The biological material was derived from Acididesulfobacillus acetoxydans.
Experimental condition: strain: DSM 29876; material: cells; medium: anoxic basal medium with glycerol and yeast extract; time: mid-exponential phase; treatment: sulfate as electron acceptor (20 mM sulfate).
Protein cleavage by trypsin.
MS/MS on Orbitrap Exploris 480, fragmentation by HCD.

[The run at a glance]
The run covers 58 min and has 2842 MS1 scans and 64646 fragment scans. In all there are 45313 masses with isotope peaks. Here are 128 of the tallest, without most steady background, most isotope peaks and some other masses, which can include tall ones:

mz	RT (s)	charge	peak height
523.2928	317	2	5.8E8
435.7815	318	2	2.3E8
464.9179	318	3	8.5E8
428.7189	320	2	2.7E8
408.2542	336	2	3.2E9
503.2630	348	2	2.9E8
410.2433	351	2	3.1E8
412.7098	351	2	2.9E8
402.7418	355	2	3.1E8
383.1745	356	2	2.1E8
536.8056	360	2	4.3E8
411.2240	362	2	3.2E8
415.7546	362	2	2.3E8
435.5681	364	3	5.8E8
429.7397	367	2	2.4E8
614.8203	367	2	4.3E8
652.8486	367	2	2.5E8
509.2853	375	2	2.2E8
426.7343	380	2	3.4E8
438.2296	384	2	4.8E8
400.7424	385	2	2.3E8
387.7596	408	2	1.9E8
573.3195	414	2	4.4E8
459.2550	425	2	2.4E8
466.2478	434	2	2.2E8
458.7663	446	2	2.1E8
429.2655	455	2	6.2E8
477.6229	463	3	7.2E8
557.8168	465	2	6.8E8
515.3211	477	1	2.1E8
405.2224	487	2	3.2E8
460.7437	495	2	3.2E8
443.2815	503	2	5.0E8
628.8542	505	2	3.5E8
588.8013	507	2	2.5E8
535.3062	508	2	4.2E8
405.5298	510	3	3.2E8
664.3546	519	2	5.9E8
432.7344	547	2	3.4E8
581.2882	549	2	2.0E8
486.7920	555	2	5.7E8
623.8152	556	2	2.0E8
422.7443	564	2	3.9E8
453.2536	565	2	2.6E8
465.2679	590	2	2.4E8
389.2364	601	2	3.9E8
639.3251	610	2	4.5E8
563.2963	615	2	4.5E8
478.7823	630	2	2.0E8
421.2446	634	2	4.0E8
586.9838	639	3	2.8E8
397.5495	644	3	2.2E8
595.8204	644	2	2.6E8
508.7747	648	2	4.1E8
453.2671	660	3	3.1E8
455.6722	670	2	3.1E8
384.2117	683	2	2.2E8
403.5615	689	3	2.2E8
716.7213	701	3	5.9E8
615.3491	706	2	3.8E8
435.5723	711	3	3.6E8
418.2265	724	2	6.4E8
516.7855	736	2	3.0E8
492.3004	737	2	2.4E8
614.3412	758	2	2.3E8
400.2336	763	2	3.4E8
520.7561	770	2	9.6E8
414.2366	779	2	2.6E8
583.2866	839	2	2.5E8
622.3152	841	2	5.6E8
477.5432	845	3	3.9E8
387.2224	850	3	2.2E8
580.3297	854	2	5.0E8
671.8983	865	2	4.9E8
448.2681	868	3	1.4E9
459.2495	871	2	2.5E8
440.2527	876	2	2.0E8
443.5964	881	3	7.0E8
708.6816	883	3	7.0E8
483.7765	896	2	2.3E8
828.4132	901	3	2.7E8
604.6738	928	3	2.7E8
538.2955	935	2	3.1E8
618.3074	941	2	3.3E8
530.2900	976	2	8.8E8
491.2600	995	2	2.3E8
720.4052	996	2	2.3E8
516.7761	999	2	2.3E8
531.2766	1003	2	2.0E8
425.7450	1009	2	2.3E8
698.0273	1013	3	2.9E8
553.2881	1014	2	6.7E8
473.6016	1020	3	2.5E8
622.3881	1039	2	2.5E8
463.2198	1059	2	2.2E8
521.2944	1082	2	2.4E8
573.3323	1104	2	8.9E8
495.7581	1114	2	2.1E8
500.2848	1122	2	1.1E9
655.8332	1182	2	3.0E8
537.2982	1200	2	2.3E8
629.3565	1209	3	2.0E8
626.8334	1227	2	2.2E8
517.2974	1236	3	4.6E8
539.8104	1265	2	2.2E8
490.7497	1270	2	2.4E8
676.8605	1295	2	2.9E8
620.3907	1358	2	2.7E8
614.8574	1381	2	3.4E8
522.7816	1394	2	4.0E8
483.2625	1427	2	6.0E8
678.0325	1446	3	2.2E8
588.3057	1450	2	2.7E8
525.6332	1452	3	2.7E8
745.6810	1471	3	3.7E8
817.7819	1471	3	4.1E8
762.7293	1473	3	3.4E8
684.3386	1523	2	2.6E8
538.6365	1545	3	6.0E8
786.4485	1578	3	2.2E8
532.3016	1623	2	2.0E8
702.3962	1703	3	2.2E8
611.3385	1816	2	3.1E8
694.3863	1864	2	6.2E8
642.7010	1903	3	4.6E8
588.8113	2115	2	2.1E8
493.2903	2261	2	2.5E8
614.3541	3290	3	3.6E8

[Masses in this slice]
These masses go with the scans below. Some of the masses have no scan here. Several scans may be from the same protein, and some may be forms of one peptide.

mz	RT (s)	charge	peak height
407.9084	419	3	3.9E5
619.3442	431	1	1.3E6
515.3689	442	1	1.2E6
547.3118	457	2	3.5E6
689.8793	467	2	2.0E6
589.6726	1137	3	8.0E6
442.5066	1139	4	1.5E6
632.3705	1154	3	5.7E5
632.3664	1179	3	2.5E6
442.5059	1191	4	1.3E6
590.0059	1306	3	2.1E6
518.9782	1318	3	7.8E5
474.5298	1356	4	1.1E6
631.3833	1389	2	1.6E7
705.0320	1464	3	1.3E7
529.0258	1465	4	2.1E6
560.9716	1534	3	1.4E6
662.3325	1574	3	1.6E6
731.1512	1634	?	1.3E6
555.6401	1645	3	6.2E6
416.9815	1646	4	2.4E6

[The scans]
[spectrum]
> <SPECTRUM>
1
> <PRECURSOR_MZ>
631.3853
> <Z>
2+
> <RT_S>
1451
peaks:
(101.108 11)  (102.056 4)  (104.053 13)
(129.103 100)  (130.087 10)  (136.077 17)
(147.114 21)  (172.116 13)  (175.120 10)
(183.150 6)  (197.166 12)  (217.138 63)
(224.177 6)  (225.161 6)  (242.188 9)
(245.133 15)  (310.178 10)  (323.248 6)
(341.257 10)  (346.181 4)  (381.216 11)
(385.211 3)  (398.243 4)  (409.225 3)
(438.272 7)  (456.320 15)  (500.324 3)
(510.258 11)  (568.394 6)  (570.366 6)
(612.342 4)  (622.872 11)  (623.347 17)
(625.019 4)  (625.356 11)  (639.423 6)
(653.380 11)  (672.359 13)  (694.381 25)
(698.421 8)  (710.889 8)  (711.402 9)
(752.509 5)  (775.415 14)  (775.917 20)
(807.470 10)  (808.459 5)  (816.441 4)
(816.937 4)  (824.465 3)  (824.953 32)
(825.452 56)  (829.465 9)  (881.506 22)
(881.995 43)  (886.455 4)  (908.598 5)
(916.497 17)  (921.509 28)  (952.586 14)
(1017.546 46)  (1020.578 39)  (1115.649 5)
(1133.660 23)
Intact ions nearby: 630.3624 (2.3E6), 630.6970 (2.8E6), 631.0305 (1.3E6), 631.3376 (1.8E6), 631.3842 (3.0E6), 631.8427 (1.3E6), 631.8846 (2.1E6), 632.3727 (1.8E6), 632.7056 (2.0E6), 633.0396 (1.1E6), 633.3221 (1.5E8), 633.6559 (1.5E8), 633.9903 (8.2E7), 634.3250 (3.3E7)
Peak identities: 101.108: a1 | 102.056: imm E | 129.103: y1-H2O | 130.087: y1-NH3 | 136.077: imm Y | 147.114: y1 | 224.177: b2-H2O | 225.161: b2-NH3 | 242.188: b2 | 310.178: y2 | 323.248: b3-H2O | 341.257: b3 | 381.216: y3 | 385.211: int. AIEA | 398.243: int. VNIA | 438.272: b4-NH3 | 510.258: y4 | 622.872: precursor-NH3++ | 623.347: y5 | 639.423: b6 | 694.381: y6 | 752.509: b7 | 807.470: y7 | 921.509: y8 | 952.586: b9 | 1020.578: y9 | 1115.649: b10 | 1133.660: y10
Interpretation: KLVNIAIEAYK
ID confidence: 99%
Source protein: Carbon monoxide dehydrogenase (DEACI_1305, A0A8S0WZ83)

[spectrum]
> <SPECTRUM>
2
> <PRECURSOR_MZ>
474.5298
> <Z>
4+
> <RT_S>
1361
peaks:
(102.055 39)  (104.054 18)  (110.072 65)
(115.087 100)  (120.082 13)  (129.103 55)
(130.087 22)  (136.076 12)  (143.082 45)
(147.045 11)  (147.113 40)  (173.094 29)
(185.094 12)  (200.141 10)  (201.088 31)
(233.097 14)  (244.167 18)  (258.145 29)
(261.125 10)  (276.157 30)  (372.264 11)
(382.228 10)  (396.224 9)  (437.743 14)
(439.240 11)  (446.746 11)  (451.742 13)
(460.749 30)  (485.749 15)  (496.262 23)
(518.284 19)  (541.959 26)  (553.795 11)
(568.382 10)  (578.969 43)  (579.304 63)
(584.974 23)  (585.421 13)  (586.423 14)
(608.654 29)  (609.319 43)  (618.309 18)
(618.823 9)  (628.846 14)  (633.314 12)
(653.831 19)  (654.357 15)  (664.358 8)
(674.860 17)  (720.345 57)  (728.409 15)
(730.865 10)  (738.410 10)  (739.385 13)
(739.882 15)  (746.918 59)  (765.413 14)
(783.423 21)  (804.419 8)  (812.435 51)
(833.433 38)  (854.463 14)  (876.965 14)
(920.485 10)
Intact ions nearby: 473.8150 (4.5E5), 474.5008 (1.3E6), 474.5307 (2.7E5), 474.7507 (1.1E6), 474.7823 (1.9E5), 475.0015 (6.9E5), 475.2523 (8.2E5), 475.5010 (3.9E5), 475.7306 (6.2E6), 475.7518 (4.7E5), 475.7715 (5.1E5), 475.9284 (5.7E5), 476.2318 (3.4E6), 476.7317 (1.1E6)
Peak identities: 102.055: imm E | 110.072: imm H | 129.103: y1-H2O | 130.087: y1-NH3 | 136.076: imm Y | 147.113: y1 | 244.167: y2 | 258.145: y4++ | 568.382: b5 | 628.846: y10++ | 664.358: y11++
Interpretation: KLVNIAIEAYKHRDPK
ID confidence: 90%
Source protein: Carbon monoxide dehydrogenase (DEACI_1305, A0A8S0WZ83)

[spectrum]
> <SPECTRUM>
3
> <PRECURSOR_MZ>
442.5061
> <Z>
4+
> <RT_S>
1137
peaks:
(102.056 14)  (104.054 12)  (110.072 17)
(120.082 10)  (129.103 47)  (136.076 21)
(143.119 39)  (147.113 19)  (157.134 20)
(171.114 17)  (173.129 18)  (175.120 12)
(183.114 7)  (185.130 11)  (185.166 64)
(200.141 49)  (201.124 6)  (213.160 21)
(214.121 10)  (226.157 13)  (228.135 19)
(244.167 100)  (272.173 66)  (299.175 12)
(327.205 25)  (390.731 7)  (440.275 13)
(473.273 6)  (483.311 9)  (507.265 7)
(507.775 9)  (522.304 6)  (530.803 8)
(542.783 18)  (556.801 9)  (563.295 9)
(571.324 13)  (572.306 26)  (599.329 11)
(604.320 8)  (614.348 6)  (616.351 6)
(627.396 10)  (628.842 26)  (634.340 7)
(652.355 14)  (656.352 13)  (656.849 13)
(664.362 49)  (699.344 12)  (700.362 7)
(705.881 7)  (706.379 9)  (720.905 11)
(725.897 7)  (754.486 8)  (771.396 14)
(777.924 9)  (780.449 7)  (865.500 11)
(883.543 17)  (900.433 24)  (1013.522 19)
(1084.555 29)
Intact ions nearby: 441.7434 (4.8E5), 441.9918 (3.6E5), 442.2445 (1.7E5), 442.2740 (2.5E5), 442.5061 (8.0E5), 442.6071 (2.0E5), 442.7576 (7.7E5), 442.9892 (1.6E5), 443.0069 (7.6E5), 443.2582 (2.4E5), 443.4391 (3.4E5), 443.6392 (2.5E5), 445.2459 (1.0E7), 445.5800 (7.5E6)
Compared with scan 2, the neutral mass is about 128.09 Da lighter. Recurring here: that scan's y1, y2, y10++ and y11++.
Peak identities: 102.056: imm E | 110.072: imm H | 129.103: y1-H2O | 136.076: imm Y | 147.113: y1 | 185.166: a2 | 213.160: b2 | 226.157: y2-H2O | 244.167: y2 | 299.175: int. NIA | 327.205: b3 | 390.731: y6++ | 507.775: y8++ | 563.295: y9-H2O++ | 572.306: y9++ | 628.842: y10++ | 634.340: y5-H2O | 652.355: y5 | 664.362: y11++ | 720.905: y12++ | 777.924: y13++ | 780.449: y6
Interpretation: LVNIAIEAYKHRDPK
ID confidence: 99%
Source protein: Carbon monoxide dehydrogenase (DEACI_1305, A0A8S0WZ83)

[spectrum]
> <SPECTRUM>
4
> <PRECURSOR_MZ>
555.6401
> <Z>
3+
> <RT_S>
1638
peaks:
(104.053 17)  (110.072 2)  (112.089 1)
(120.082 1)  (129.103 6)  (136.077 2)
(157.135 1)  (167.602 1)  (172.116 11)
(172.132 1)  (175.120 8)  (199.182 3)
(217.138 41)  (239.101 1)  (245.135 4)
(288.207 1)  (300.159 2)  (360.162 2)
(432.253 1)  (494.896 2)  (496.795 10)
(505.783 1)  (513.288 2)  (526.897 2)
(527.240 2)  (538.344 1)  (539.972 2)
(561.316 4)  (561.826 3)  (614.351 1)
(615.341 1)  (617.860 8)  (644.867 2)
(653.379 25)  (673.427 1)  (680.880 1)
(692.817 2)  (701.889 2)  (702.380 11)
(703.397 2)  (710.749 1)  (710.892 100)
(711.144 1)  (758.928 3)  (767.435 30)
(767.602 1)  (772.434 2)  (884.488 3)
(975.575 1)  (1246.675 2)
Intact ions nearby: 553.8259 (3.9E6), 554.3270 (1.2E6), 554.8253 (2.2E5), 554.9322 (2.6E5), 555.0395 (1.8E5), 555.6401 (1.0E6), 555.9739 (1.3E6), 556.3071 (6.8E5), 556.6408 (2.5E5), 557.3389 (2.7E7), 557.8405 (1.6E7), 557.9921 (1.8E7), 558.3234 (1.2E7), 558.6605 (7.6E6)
Peak identities: 104.053: imm M | 112.089: imm R-NH3 | 136.077: imm Y | 175.120: y1 | 217.138: a2 | 245.135: b2 | 288.207: y2 | 300.159: int. IDA | 360.162: b3 | 496.795: y7++ | 561.316: y8++ | 617.860: y9++ | 644.867: y10-NH3++ | 653.379: y10++ | 673.427: y5 | 701.889: y11-H2O++ | 702.380: y11-NH3++ | 710.892: y11++ | 758.928: y12-NH3++ | 767.435: y12++
Interpretation: MIDALEYRAWKLR
ID confidence: 99%
Source protein: Carbon monoxide dehydrogenase (DEACI_1305, A0A8S0WZ83)

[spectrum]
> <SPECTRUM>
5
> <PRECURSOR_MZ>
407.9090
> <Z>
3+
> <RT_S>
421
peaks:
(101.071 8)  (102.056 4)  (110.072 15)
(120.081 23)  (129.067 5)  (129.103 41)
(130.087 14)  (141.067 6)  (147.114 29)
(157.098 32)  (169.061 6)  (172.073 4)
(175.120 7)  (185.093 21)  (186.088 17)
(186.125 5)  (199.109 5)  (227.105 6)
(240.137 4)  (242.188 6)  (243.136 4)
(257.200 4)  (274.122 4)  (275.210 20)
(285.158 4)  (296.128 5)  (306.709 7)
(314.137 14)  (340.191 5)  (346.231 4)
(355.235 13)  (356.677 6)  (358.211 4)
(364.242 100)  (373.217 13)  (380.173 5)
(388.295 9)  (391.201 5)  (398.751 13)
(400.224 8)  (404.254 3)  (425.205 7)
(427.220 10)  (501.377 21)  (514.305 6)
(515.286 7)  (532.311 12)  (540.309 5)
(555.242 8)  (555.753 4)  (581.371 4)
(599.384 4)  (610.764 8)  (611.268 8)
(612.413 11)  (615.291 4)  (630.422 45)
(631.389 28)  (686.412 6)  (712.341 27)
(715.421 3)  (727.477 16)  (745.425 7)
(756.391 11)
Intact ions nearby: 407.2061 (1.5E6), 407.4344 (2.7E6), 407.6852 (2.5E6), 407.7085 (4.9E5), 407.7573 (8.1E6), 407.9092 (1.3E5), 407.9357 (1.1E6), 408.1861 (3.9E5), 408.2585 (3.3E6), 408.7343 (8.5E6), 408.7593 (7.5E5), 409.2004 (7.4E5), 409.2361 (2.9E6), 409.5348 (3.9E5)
Peak identities: no assignments
Interpretation: unknown
Some peaks fit a peptide that may have been co-isolated: SPELLKK [z=2] - 147.114: y1 | 185.093: b2 | 275.210: y2 | 314.137: b3 | 388.295: y3 | 427.220: b4 | 501.377: y4 | 630.422: y5

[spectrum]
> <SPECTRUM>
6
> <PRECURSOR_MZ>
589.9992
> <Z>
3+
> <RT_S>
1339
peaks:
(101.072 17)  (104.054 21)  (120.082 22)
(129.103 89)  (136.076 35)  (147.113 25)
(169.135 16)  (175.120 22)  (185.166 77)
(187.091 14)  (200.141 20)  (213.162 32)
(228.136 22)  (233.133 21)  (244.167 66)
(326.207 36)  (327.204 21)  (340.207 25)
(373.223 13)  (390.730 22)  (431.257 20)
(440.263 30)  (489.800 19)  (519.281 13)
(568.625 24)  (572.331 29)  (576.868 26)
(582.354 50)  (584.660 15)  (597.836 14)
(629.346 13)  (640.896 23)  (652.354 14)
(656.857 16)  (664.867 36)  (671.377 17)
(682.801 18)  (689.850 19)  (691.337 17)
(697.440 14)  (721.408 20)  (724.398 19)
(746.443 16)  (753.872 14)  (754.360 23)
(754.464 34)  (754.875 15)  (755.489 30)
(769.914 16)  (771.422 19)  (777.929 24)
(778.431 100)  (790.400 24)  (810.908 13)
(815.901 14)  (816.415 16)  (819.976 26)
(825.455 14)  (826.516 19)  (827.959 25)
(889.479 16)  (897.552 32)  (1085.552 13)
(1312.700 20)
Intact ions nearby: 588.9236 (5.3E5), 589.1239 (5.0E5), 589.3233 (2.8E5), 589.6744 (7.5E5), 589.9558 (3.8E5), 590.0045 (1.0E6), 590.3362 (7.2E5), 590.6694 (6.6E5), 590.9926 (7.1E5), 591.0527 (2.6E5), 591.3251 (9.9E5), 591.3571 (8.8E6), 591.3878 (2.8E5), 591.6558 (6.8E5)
Peak identities: no assignments
Interpretation: unassigned

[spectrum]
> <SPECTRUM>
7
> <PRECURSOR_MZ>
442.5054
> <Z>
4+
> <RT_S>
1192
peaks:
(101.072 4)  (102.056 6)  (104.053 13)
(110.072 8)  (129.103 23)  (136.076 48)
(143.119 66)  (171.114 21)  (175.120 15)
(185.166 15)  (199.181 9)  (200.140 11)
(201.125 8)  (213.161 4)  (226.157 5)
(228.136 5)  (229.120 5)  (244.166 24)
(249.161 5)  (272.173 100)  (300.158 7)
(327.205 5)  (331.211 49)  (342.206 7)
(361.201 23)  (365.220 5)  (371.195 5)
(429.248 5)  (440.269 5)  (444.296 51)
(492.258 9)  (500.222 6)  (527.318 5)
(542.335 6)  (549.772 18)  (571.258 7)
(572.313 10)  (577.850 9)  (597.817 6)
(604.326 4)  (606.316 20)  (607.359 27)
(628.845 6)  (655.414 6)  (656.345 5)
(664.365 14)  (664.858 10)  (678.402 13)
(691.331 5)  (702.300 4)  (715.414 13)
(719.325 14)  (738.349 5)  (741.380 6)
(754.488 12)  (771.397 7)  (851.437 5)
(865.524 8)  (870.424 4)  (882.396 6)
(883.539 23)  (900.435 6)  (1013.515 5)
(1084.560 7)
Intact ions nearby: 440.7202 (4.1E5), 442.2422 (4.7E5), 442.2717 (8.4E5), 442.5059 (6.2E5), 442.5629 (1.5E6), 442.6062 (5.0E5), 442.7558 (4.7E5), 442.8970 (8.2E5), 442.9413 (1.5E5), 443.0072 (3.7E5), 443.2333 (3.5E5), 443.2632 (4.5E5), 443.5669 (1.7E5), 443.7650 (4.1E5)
The same precursor as scan 3. The peaks in common include that scan's b2, b3, y2, y10++ and y11++.
Peak identities: 102.056: imm E | 110.072: imm H | 129.103: y1-H2O | 136.076: imm Y | 185.166: a2 | 213.161: b2 | 226.157: y2-H2O | 244.166: y2 | 327.205: b3 | 628.845: y10++ | 664.365: y11++
Interpretation: LVNIAIEAYKHRDPK
ID confidence: 90%
Source protein: Carbon monoxide dehydrogenase (DEACI_1305, A0A8S0WZ83)
Another precursor seems to contribute: MKEMQAYIGVR [z=3] - 175.120: y1 | 331.211: y3 | 444.296: y4 | 607.359: y5 | 678.402: y6 | 719.325: b6 | 882.396: b7

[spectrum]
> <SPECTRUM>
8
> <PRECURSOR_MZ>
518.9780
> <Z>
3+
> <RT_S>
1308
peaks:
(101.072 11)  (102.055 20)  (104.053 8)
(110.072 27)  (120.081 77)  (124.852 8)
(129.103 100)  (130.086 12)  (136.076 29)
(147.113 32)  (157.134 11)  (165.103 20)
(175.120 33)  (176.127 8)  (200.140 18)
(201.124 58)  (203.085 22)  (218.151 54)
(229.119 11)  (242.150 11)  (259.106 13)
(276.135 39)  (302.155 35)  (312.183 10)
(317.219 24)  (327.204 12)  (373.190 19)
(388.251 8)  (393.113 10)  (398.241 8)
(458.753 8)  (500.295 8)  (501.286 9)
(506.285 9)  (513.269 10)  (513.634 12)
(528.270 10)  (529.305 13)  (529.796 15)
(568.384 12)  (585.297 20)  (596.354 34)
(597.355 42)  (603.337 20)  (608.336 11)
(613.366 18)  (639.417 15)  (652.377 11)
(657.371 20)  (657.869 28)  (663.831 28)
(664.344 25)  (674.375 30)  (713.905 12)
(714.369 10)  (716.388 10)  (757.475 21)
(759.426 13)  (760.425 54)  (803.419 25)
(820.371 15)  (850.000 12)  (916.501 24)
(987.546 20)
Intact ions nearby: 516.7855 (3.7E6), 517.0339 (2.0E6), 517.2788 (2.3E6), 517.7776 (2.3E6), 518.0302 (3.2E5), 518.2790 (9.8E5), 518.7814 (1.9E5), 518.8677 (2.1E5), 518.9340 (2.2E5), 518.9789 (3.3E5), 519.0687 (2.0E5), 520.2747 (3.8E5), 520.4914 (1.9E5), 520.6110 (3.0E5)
Relative to scan 1, this peptide measures about 293.16 Da heavier. Shared peaks include scan 1's b6. Shifted by that mass: scan 1's y2 to 603.337 (y4 here), y3 to 674.375 (y5 here), y4 to 803.419 (y6 here), y5 to 916.501 (y7 here), y6 to 987.546 (y8 here).
Peak identities: 102.055: imm E | 110.072: imm H | 136.076: imm Y | 175.120: y1 | 327.204: int. LVN | 398.241: int. VNIA | 458.753: y7++ | 568.384: b5 | 603.337: y4 | 613.366: b11-H2O++ | 639.417: b6 | 657.371: y11++ | 657.869: y11++ isotope | 674.375: y5 | 803.419: y6 | 916.501: y7 | 987.546: y8
Interpretation: KLVNIAIEAYKHR
ID confidence: 99%
Source protein: Carbon monoxide dehydrogenase (DEACI_1305, A0A8S0WZ83)

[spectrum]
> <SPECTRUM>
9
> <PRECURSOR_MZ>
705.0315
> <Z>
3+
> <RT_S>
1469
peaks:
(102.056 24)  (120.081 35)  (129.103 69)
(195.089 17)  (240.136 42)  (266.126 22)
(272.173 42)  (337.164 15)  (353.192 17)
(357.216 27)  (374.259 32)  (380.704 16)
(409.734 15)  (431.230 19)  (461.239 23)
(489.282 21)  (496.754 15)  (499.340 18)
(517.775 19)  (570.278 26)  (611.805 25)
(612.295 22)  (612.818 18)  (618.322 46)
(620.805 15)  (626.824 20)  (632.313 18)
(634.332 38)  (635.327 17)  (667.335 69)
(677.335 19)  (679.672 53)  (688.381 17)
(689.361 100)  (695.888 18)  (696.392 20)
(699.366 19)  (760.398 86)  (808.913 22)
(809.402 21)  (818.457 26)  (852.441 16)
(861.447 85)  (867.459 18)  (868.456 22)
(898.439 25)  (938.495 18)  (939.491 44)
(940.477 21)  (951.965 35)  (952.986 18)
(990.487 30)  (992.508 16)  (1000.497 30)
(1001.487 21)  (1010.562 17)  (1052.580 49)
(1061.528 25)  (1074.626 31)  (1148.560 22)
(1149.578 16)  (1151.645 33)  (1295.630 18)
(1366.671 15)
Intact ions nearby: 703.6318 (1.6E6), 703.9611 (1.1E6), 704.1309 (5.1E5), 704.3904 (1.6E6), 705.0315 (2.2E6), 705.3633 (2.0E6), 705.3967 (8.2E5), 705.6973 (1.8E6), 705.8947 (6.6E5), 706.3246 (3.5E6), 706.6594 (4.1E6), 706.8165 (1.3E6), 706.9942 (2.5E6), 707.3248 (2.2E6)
Peak identities: 102.056: imm E | 120.081: imm F | 129.103: y1-H2O | 266.126: int. QH | 337.164: int. AQH | 374.259: y3 | 380.704: y7++ | 409.734: b8++ | 431.230: y8++ | 489.282: y4 | 517.775: b10-H2O++ | 618.322: y5 | 626.824: b12++ | 634.332: b6 | 667.335: y19+++ | 677.335: b13++ | 689.361: y6 | 699.366: precursor-NH3+++ | 760.398: y7 | 808.913: y15++ | 818.457: b8 | 861.447: y8 | 951.965: y18++ | 990.487: y9 | 1000.497: y19++ | 1061.528: y10 | 1148.560: y11 | 1295.630: y12 | 1366.671: y13
Interpretation: IPSAQHLAFSAETAAEDARK
ID confidence: 99%
Source protein: Carbon monoxide dehydrogenase (DEACI_1305, A0A8S0WZ83)

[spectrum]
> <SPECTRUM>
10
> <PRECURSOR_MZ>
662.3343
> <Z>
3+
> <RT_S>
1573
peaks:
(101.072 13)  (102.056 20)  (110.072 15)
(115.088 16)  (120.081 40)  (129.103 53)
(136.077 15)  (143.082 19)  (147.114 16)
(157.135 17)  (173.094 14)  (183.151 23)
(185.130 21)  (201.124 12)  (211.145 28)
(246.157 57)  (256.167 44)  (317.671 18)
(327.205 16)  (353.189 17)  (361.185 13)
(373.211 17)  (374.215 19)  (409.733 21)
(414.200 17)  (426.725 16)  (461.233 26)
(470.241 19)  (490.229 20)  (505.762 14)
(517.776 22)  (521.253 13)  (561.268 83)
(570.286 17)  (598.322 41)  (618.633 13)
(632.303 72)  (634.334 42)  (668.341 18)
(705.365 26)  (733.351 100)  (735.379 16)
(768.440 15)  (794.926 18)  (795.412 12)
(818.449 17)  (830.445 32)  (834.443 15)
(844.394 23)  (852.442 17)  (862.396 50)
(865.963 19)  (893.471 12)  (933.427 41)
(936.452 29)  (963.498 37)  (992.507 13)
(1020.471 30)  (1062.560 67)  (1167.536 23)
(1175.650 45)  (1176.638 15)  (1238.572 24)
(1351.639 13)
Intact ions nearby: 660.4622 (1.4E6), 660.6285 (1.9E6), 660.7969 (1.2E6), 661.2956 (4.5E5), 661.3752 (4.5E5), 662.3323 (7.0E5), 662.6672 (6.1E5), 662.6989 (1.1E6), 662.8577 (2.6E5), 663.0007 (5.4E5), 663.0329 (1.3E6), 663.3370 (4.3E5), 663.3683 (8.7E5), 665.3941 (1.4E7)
Relative to scan 9, the neutral mass is about 128.09 Da lighter. Recurring here: that scan's b6, b8 and b8++. Moved by the same mass: that scan's y4 to 361.185 (y3 here), y5 to 490.229 (y4 here), y6 to 561.268 (y5 here), y7 to 632.303 (y6 here), y8 to 733.351 (y7 here).
Peak identities: 101.072: imm Q | 102.056: imm E | 110.072: imm H | 120.081: imm F | 157.135: int. LA-CO | 173.094: int. TA | 183.151: a2 | 185.130: int. LA | 211.145: b2 | 246.157: y2 | 317.671: b6++ | 361.185: y3 | 374.215: b7++ | 409.733: b8++ | 490.229: y4 | 517.776: b10-H2O++ | 521.253: int. PSAQH | 561.268: y5 | 632.303: y6 | 634.334: b6 | 668.341: b13-H2O++ | 733.351: y7 | 818.449: b8 | 862.396: y8 | 933.427: y9 | 936.452: y18++ | 1020.471: y10 | 1167.536: y11 | 1238.572: y12
Interpretation: IPSAQHLAFSAETAAEDAR
ID confidence: 99%
Source protein: Carbon monoxide dehydrogenase (DEACI_1305, A0A8S0WZ83)
Another precursor seems to contribute: AALAAGADGLIVEVHPQPEK [z=3] - 143.082: b2 | 147.114: y1 | 256.167: b3 | 327.205: b4 | 373.211: y3 | 598.322: y5 | 735.379: y6 | 963.498: y8 | 1062.560: y9 | 1175.650: y10

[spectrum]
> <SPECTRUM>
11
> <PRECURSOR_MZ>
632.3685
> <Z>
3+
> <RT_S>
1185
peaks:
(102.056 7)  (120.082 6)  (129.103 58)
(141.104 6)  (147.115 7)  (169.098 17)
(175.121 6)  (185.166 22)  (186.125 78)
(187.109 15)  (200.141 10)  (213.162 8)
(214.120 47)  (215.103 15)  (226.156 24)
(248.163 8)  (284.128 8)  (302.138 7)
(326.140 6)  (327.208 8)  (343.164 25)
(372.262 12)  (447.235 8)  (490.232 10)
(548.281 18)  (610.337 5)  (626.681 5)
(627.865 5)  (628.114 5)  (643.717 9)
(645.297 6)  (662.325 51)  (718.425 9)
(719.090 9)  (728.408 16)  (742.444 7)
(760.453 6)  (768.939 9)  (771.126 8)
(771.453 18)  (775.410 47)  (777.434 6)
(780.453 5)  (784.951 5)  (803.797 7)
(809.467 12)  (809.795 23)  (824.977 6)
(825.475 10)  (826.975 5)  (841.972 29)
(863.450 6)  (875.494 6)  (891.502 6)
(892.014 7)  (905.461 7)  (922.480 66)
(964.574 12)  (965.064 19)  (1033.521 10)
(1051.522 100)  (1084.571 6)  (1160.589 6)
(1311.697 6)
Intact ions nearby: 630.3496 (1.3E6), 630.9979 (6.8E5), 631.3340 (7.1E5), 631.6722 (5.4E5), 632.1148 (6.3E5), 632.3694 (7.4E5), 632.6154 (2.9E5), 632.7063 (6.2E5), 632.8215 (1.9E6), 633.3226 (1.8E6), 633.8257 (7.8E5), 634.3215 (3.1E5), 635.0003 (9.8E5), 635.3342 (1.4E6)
Relative to scan 3, this peptide measures about 128.09 Da heavier. The peaks in common include scan 3's b2, b3 and y1. Shifted by that mass, divided by the ion's charge: scan 3's y2 to 372.262 (y3 here), y5 to 780.453 (y6 here), y11++ to 728.408 (y12++ here), y12++ to 784.951 (y13++ here), y13++ to 841.972 (y14++ here).
Peak identities: 102.056: imm E | 129.103: y1-H2O | 147.115: y1 | 185.166: a2 | 213.162: b2 | 327.208: b3 | 372.262: y3 | 728.408: y12++ | 780.453: y6 | 784.951: y13++ | 841.972: y14++ | 891.502: y15++
Interpretation: LVNIAIEAYKHRDPKK
ID confidence: 90%
Source protein: Carbon monoxide dehydrogenase (DEACI_1305, A0A8S0WZ83)
Another precursor seems to contribute: NVEFLNTSNAR [z=2] - 175.121: y1 | 214.120: b2 | 343.164: b3 | 447.235: y4 | 490.232: b4 | 548.281: y5 | 662.325: y6 | 775.410: y7 | 922.480: y8 | 1051.522: y9

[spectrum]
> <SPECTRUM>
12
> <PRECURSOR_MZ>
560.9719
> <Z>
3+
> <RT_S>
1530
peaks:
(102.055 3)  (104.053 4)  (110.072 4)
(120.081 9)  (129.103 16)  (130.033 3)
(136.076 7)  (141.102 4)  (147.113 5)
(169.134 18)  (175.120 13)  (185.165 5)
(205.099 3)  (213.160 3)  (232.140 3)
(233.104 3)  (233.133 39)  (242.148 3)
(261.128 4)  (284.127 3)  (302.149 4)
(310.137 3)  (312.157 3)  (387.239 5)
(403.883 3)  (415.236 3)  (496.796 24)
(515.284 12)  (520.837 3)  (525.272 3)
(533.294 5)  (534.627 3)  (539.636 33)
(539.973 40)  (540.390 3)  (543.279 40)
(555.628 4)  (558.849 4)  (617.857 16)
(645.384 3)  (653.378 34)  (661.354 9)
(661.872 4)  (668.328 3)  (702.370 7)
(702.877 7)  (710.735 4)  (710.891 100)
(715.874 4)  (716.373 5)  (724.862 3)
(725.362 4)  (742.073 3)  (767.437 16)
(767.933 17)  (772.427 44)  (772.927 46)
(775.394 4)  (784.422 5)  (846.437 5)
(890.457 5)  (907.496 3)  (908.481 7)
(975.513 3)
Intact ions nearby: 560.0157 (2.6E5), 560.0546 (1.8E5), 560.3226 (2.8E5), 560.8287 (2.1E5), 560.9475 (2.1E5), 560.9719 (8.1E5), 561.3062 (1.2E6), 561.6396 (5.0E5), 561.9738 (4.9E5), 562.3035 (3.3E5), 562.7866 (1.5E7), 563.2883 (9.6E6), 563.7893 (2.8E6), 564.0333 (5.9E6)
Compared with scan 4, the neutral mass is about 16.00 Da heavier. Shared peaks include scan 4's y1, y7++, y9++, y10++, y11++ and y12++. Moved by the same mass: that scan's b2 to 261.128.
Peak identities: 102.055: imm E | 104.053: imm M | 136.076: imm Y | 175.120: y1 | 233.133: a2 | 261.128: b2 | 312.157: b3-CH4SO | 496.796: y7++ | 539.636: precursor-CH4SO+++ | 539.973: precursor-CH4SO+++ isotope | 617.857: y9++ | 653.378: y10++ | 710.891: y11++ | 767.437: y12++ | 767.933: y12++ isotope
Interpretation: M(ox)IDALEYRAWKLR
ID confidence: 99%
Source protein: Carbon monoxide dehydrogenase (DEACI_1305, A0A8S0WZ83)

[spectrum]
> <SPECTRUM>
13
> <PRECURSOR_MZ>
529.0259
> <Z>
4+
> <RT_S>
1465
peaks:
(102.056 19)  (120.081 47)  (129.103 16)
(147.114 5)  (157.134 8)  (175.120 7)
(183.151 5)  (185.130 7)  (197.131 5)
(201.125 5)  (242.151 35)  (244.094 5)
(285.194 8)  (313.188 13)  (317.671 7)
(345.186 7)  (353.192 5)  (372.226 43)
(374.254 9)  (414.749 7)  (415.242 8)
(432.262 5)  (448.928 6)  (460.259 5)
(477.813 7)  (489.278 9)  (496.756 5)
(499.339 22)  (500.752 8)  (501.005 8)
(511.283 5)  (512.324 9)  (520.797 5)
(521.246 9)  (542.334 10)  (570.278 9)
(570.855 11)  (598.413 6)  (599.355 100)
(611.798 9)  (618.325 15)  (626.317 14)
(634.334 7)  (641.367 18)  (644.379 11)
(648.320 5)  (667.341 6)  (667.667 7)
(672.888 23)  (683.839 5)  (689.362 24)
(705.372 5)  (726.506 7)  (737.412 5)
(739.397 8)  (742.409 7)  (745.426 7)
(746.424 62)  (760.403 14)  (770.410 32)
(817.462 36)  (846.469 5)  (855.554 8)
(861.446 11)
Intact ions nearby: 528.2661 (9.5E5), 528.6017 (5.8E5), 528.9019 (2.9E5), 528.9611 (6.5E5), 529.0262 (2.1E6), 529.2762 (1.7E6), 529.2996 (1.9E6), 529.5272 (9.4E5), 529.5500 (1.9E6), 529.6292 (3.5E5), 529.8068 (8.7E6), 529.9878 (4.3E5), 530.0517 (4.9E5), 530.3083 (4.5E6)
Same neutral mass as scan 9, in a different charge state and at about the same time. The peaks in common include that scan's b6, y3, y4, y5, y6, y7, y8 and y19+++.
Peak identities: 102.056: imm E | 120.081: imm F | 129.103: y1-H2O | 147.114: y1 | 183.151: a2 | 317.671: b6++ | 345.186: y6++ | 374.254: y3 | 489.278: y4 | 500.752: y19++++ | 501.005: y19++++ isotope | 618.325: y5 | 634.334: b6 | 648.320: y12++ | 667.341: y19+++ | 683.839: y13++ | 689.362: y6 | 760.403: y7 | 861.446: y8
Interpretation: IPSAQHLAFSAETAAEDARK
ID confidence: 99%
Source protein: Carbon monoxide dehydrogenase (DEACI_1305, A0A8S0WZ83)
Another precursor seems to contribute: AGLAFGGIPAGK [z=2] - 242.151: b3 | 313.188: b4 | 372.226: y4 | 460.259: b5 | 542.334: y6 | 599.355: y7 | 746.424: y8 | 817.462: y9

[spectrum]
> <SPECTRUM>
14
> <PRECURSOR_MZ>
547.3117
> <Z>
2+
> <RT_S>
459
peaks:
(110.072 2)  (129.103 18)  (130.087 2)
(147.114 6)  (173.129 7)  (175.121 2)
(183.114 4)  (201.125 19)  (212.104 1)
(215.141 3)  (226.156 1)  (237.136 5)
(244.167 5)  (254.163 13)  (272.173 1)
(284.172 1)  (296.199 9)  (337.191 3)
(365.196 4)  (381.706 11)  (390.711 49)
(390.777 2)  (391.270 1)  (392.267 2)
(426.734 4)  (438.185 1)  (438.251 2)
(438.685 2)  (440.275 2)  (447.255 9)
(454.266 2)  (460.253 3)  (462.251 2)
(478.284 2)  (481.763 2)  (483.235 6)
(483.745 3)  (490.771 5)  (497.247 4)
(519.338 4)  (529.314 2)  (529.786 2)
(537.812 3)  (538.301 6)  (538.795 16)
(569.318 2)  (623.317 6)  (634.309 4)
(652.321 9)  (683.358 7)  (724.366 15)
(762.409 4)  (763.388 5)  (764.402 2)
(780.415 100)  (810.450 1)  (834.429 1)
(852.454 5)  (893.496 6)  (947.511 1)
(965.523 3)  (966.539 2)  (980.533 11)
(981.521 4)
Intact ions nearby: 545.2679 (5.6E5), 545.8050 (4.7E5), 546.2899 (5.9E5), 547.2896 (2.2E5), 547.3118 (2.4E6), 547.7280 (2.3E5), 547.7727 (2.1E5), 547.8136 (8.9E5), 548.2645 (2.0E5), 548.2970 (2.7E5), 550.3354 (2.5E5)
Peak identities: 110.072: imm H | 129.103: y1-H2O | 130.087: y1-NH3 | 147.114: y1 | 173.129: a2 | 183.114: b2-H2O | 201.125: b2 | 212.104: int. PN | 284.172: y2 | 296.199: b3-H2O | 381.706: y6-H2O++ | 390.711: y6++ | 438.251: y7-H2O++ | 440.275: y3 | 447.255: y7++ | 481.763: y8-H2O++ | 490.771: y8++ | 497.247: int. PNER | 538.301: precursor-H2O++ | 538.795: precursor-NH3++ | 569.318: y4 | 634.309: int. PNERH | 683.358: y5 | 762.409: y6-H2O | 763.388: y6-NH3 | 780.415: y6 | 810.450: b7 | 893.496: y7 | 947.511: b8 | 980.533: y8
Interpretation: ISIPNERHK
ID confidence: 99%
Source protein: Carbon monoxide dehydrogenase (DEACI_1305, A0A8S0WZ83)

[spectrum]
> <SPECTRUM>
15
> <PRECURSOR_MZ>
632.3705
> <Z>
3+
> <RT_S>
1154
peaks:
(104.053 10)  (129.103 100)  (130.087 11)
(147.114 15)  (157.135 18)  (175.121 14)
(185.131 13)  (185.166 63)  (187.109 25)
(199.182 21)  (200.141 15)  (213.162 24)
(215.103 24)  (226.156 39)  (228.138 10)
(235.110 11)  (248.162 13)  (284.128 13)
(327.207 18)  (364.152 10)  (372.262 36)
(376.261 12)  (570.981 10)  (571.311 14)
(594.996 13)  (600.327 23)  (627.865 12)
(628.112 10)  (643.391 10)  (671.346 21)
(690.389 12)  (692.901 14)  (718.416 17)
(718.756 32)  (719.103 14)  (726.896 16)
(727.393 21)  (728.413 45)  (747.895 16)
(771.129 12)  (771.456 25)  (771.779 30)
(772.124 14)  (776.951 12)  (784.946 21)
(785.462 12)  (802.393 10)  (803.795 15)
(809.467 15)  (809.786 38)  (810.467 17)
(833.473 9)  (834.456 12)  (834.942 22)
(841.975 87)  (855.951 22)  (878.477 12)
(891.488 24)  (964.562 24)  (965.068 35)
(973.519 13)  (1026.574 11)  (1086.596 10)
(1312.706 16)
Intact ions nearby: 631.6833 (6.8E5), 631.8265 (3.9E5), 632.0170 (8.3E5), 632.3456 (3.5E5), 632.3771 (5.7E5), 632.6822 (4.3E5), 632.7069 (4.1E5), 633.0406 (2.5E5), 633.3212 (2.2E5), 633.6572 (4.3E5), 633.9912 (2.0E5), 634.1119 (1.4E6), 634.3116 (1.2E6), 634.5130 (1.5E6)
Same precursor as scan 11. Recurring here: that scan's b2, b3, y1, y3, y12++, y13++ and y14++.
Peak identities: 129.103: y1-H2O | 130.087: y1-NH3 | 147.114: y1 | 185.166: a2 | 213.162: b2 | 327.207: b3 | 364.152: int. EAY | 372.262: y3 | 643.391: y5 | 692.901: y11++ | 728.413: y12++ | 784.946: y13++ | 833.473: y14-NH3++ | 841.975: y14++
Interpretation: LVNIAIEAYKHRDPKK
ID confidence: 99%
Source protein: Carbon monoxide dehydrogenase (DEACI_1305, A0A8S0WZ83)

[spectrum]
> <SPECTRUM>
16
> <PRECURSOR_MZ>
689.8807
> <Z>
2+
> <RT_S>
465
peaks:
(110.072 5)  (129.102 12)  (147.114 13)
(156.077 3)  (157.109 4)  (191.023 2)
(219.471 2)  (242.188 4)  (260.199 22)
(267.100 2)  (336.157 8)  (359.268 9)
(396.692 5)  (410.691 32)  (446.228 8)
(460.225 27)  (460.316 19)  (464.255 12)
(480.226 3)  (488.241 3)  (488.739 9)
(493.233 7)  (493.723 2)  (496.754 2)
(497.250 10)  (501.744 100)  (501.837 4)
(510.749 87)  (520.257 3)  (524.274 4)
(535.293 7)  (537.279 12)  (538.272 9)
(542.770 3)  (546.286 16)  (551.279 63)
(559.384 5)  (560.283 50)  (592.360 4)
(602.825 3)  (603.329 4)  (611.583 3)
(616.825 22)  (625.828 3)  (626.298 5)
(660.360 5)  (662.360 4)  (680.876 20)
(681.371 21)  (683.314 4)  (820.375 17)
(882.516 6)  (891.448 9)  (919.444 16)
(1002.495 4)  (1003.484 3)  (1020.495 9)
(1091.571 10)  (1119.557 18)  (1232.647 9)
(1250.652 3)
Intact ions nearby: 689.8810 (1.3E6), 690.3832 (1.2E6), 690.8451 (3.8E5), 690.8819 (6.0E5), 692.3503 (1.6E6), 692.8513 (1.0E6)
Peak identities: 110.072: imm H | 129.102: y1-H2O | 147.114: y1 | 242.188: y2-H2O | 260.199: y2 | 359.268: y3 | 410.691: b7++ | 460.225: b8++ | 460.316: y4 | 480.226: b4-NH3 | 497.250: b4 | 501.744: b9-H2O++ | 510.749: b9++ | 551.279: b10-H2O++ | 559.384: y5 | 560.283: b10++ | 602.825: y11-H2O++ | 603.329: y11-H2O++ isotope | 616.825: b11++ | 626.298: b5 | 680.876: precursor-H2O++ | 681.371: precursor-NH3++ | 683.314: b6 | 820.375: b7 | 882.516: y8 | 891.448: a8 | 919.444: b8 | 1020.495: b9 | 1091.571: a10 | 1119.557: b10 | 1232.647: b11
Interpretation: RPQDEGHVTVLK
ID confidence: 99%
Source protein: Carbon monoxide dehydrogenase (DEACI_1305, A0A8S0WZ83)

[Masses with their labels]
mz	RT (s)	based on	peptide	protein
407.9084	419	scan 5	unlabelled	-
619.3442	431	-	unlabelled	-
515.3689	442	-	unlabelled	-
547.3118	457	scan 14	ISIPNERHK	Carbon monoxide dehydrogenase (A0A8S0WZ83)
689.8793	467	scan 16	RPQDEGHVTVLK	Carbon monoxide dehydrogenase (A0A8S0WZ83)
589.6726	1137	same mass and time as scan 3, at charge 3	LVNIAIEAYKHRDPK	Carbon monoxide dehydrogenase (A0A8S0WZ83)
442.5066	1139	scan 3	LVNIAIEAYKHRDPK	Carbon monoxide dehydrogenase (A0A8S0WZ83)
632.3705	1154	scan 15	LVNIAIEAYKHRDPKK	Carbon monoxide dehydrogenase (A0A8S0WZ83)
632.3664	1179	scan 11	LVNIAIEAYKHRDPKK	Carbon monoxide dehydrogenase (A0A8S0WZ83)
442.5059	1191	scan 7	LVNIAIEAYKHRDPK	Carbon monoxide dehydrogenase (A0A8S0WZ83)
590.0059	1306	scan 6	unlabelled	-
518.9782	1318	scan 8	KLVNIAIEAYKHR	Carbon monoxide dehydrogenase (A0A8S0WZ83)
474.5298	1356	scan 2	KLVNIAIEAYKHRDPK	Carbon monoxide dehydrogenase (A0A8S0WZ83)
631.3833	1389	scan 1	KLVNIAIEAYK	Carbon monoxide dehydrogenase (A0A8S0WZ83)
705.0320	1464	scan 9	IPSAQHLAFSAETAAEDARK	Carbon monoxide dehydrogenase (A0A8S0WZ83)
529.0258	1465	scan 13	IPSAQHLAFSAETAAEDARK	Carbon monoxide dehydrogenase (A0A8S0WZ83)
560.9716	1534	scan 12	M(ox)IDALEYRAWKLR	Carbon monoxide dehydrogenase (A0A8S0WZ83)
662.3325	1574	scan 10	IPSAQHLAFSAETAAEDAR	Carbon monoxide dehydrogenase (A0A8S0WZ83)
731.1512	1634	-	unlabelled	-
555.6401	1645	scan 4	MIDALEYRAWKLR	Carbon monoxide dehydrogenase (A0A8S0WZ83)
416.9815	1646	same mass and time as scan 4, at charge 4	MIDALEYRAWKLR	Carbon monoxide dehydrogenase (A0A8S0WZ83)

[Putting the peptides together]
- Scans 1, 2, 3, 4, 7, 8, 9, 10, 11, 12, 13, 14, 15 and 16: 10 peptides of Carbon monoxide dehydrogenase (DEACI_1305, A0A8S0WZ83). These scans cover residues 379-423, 472-483 and 643-655 of its 672 residues.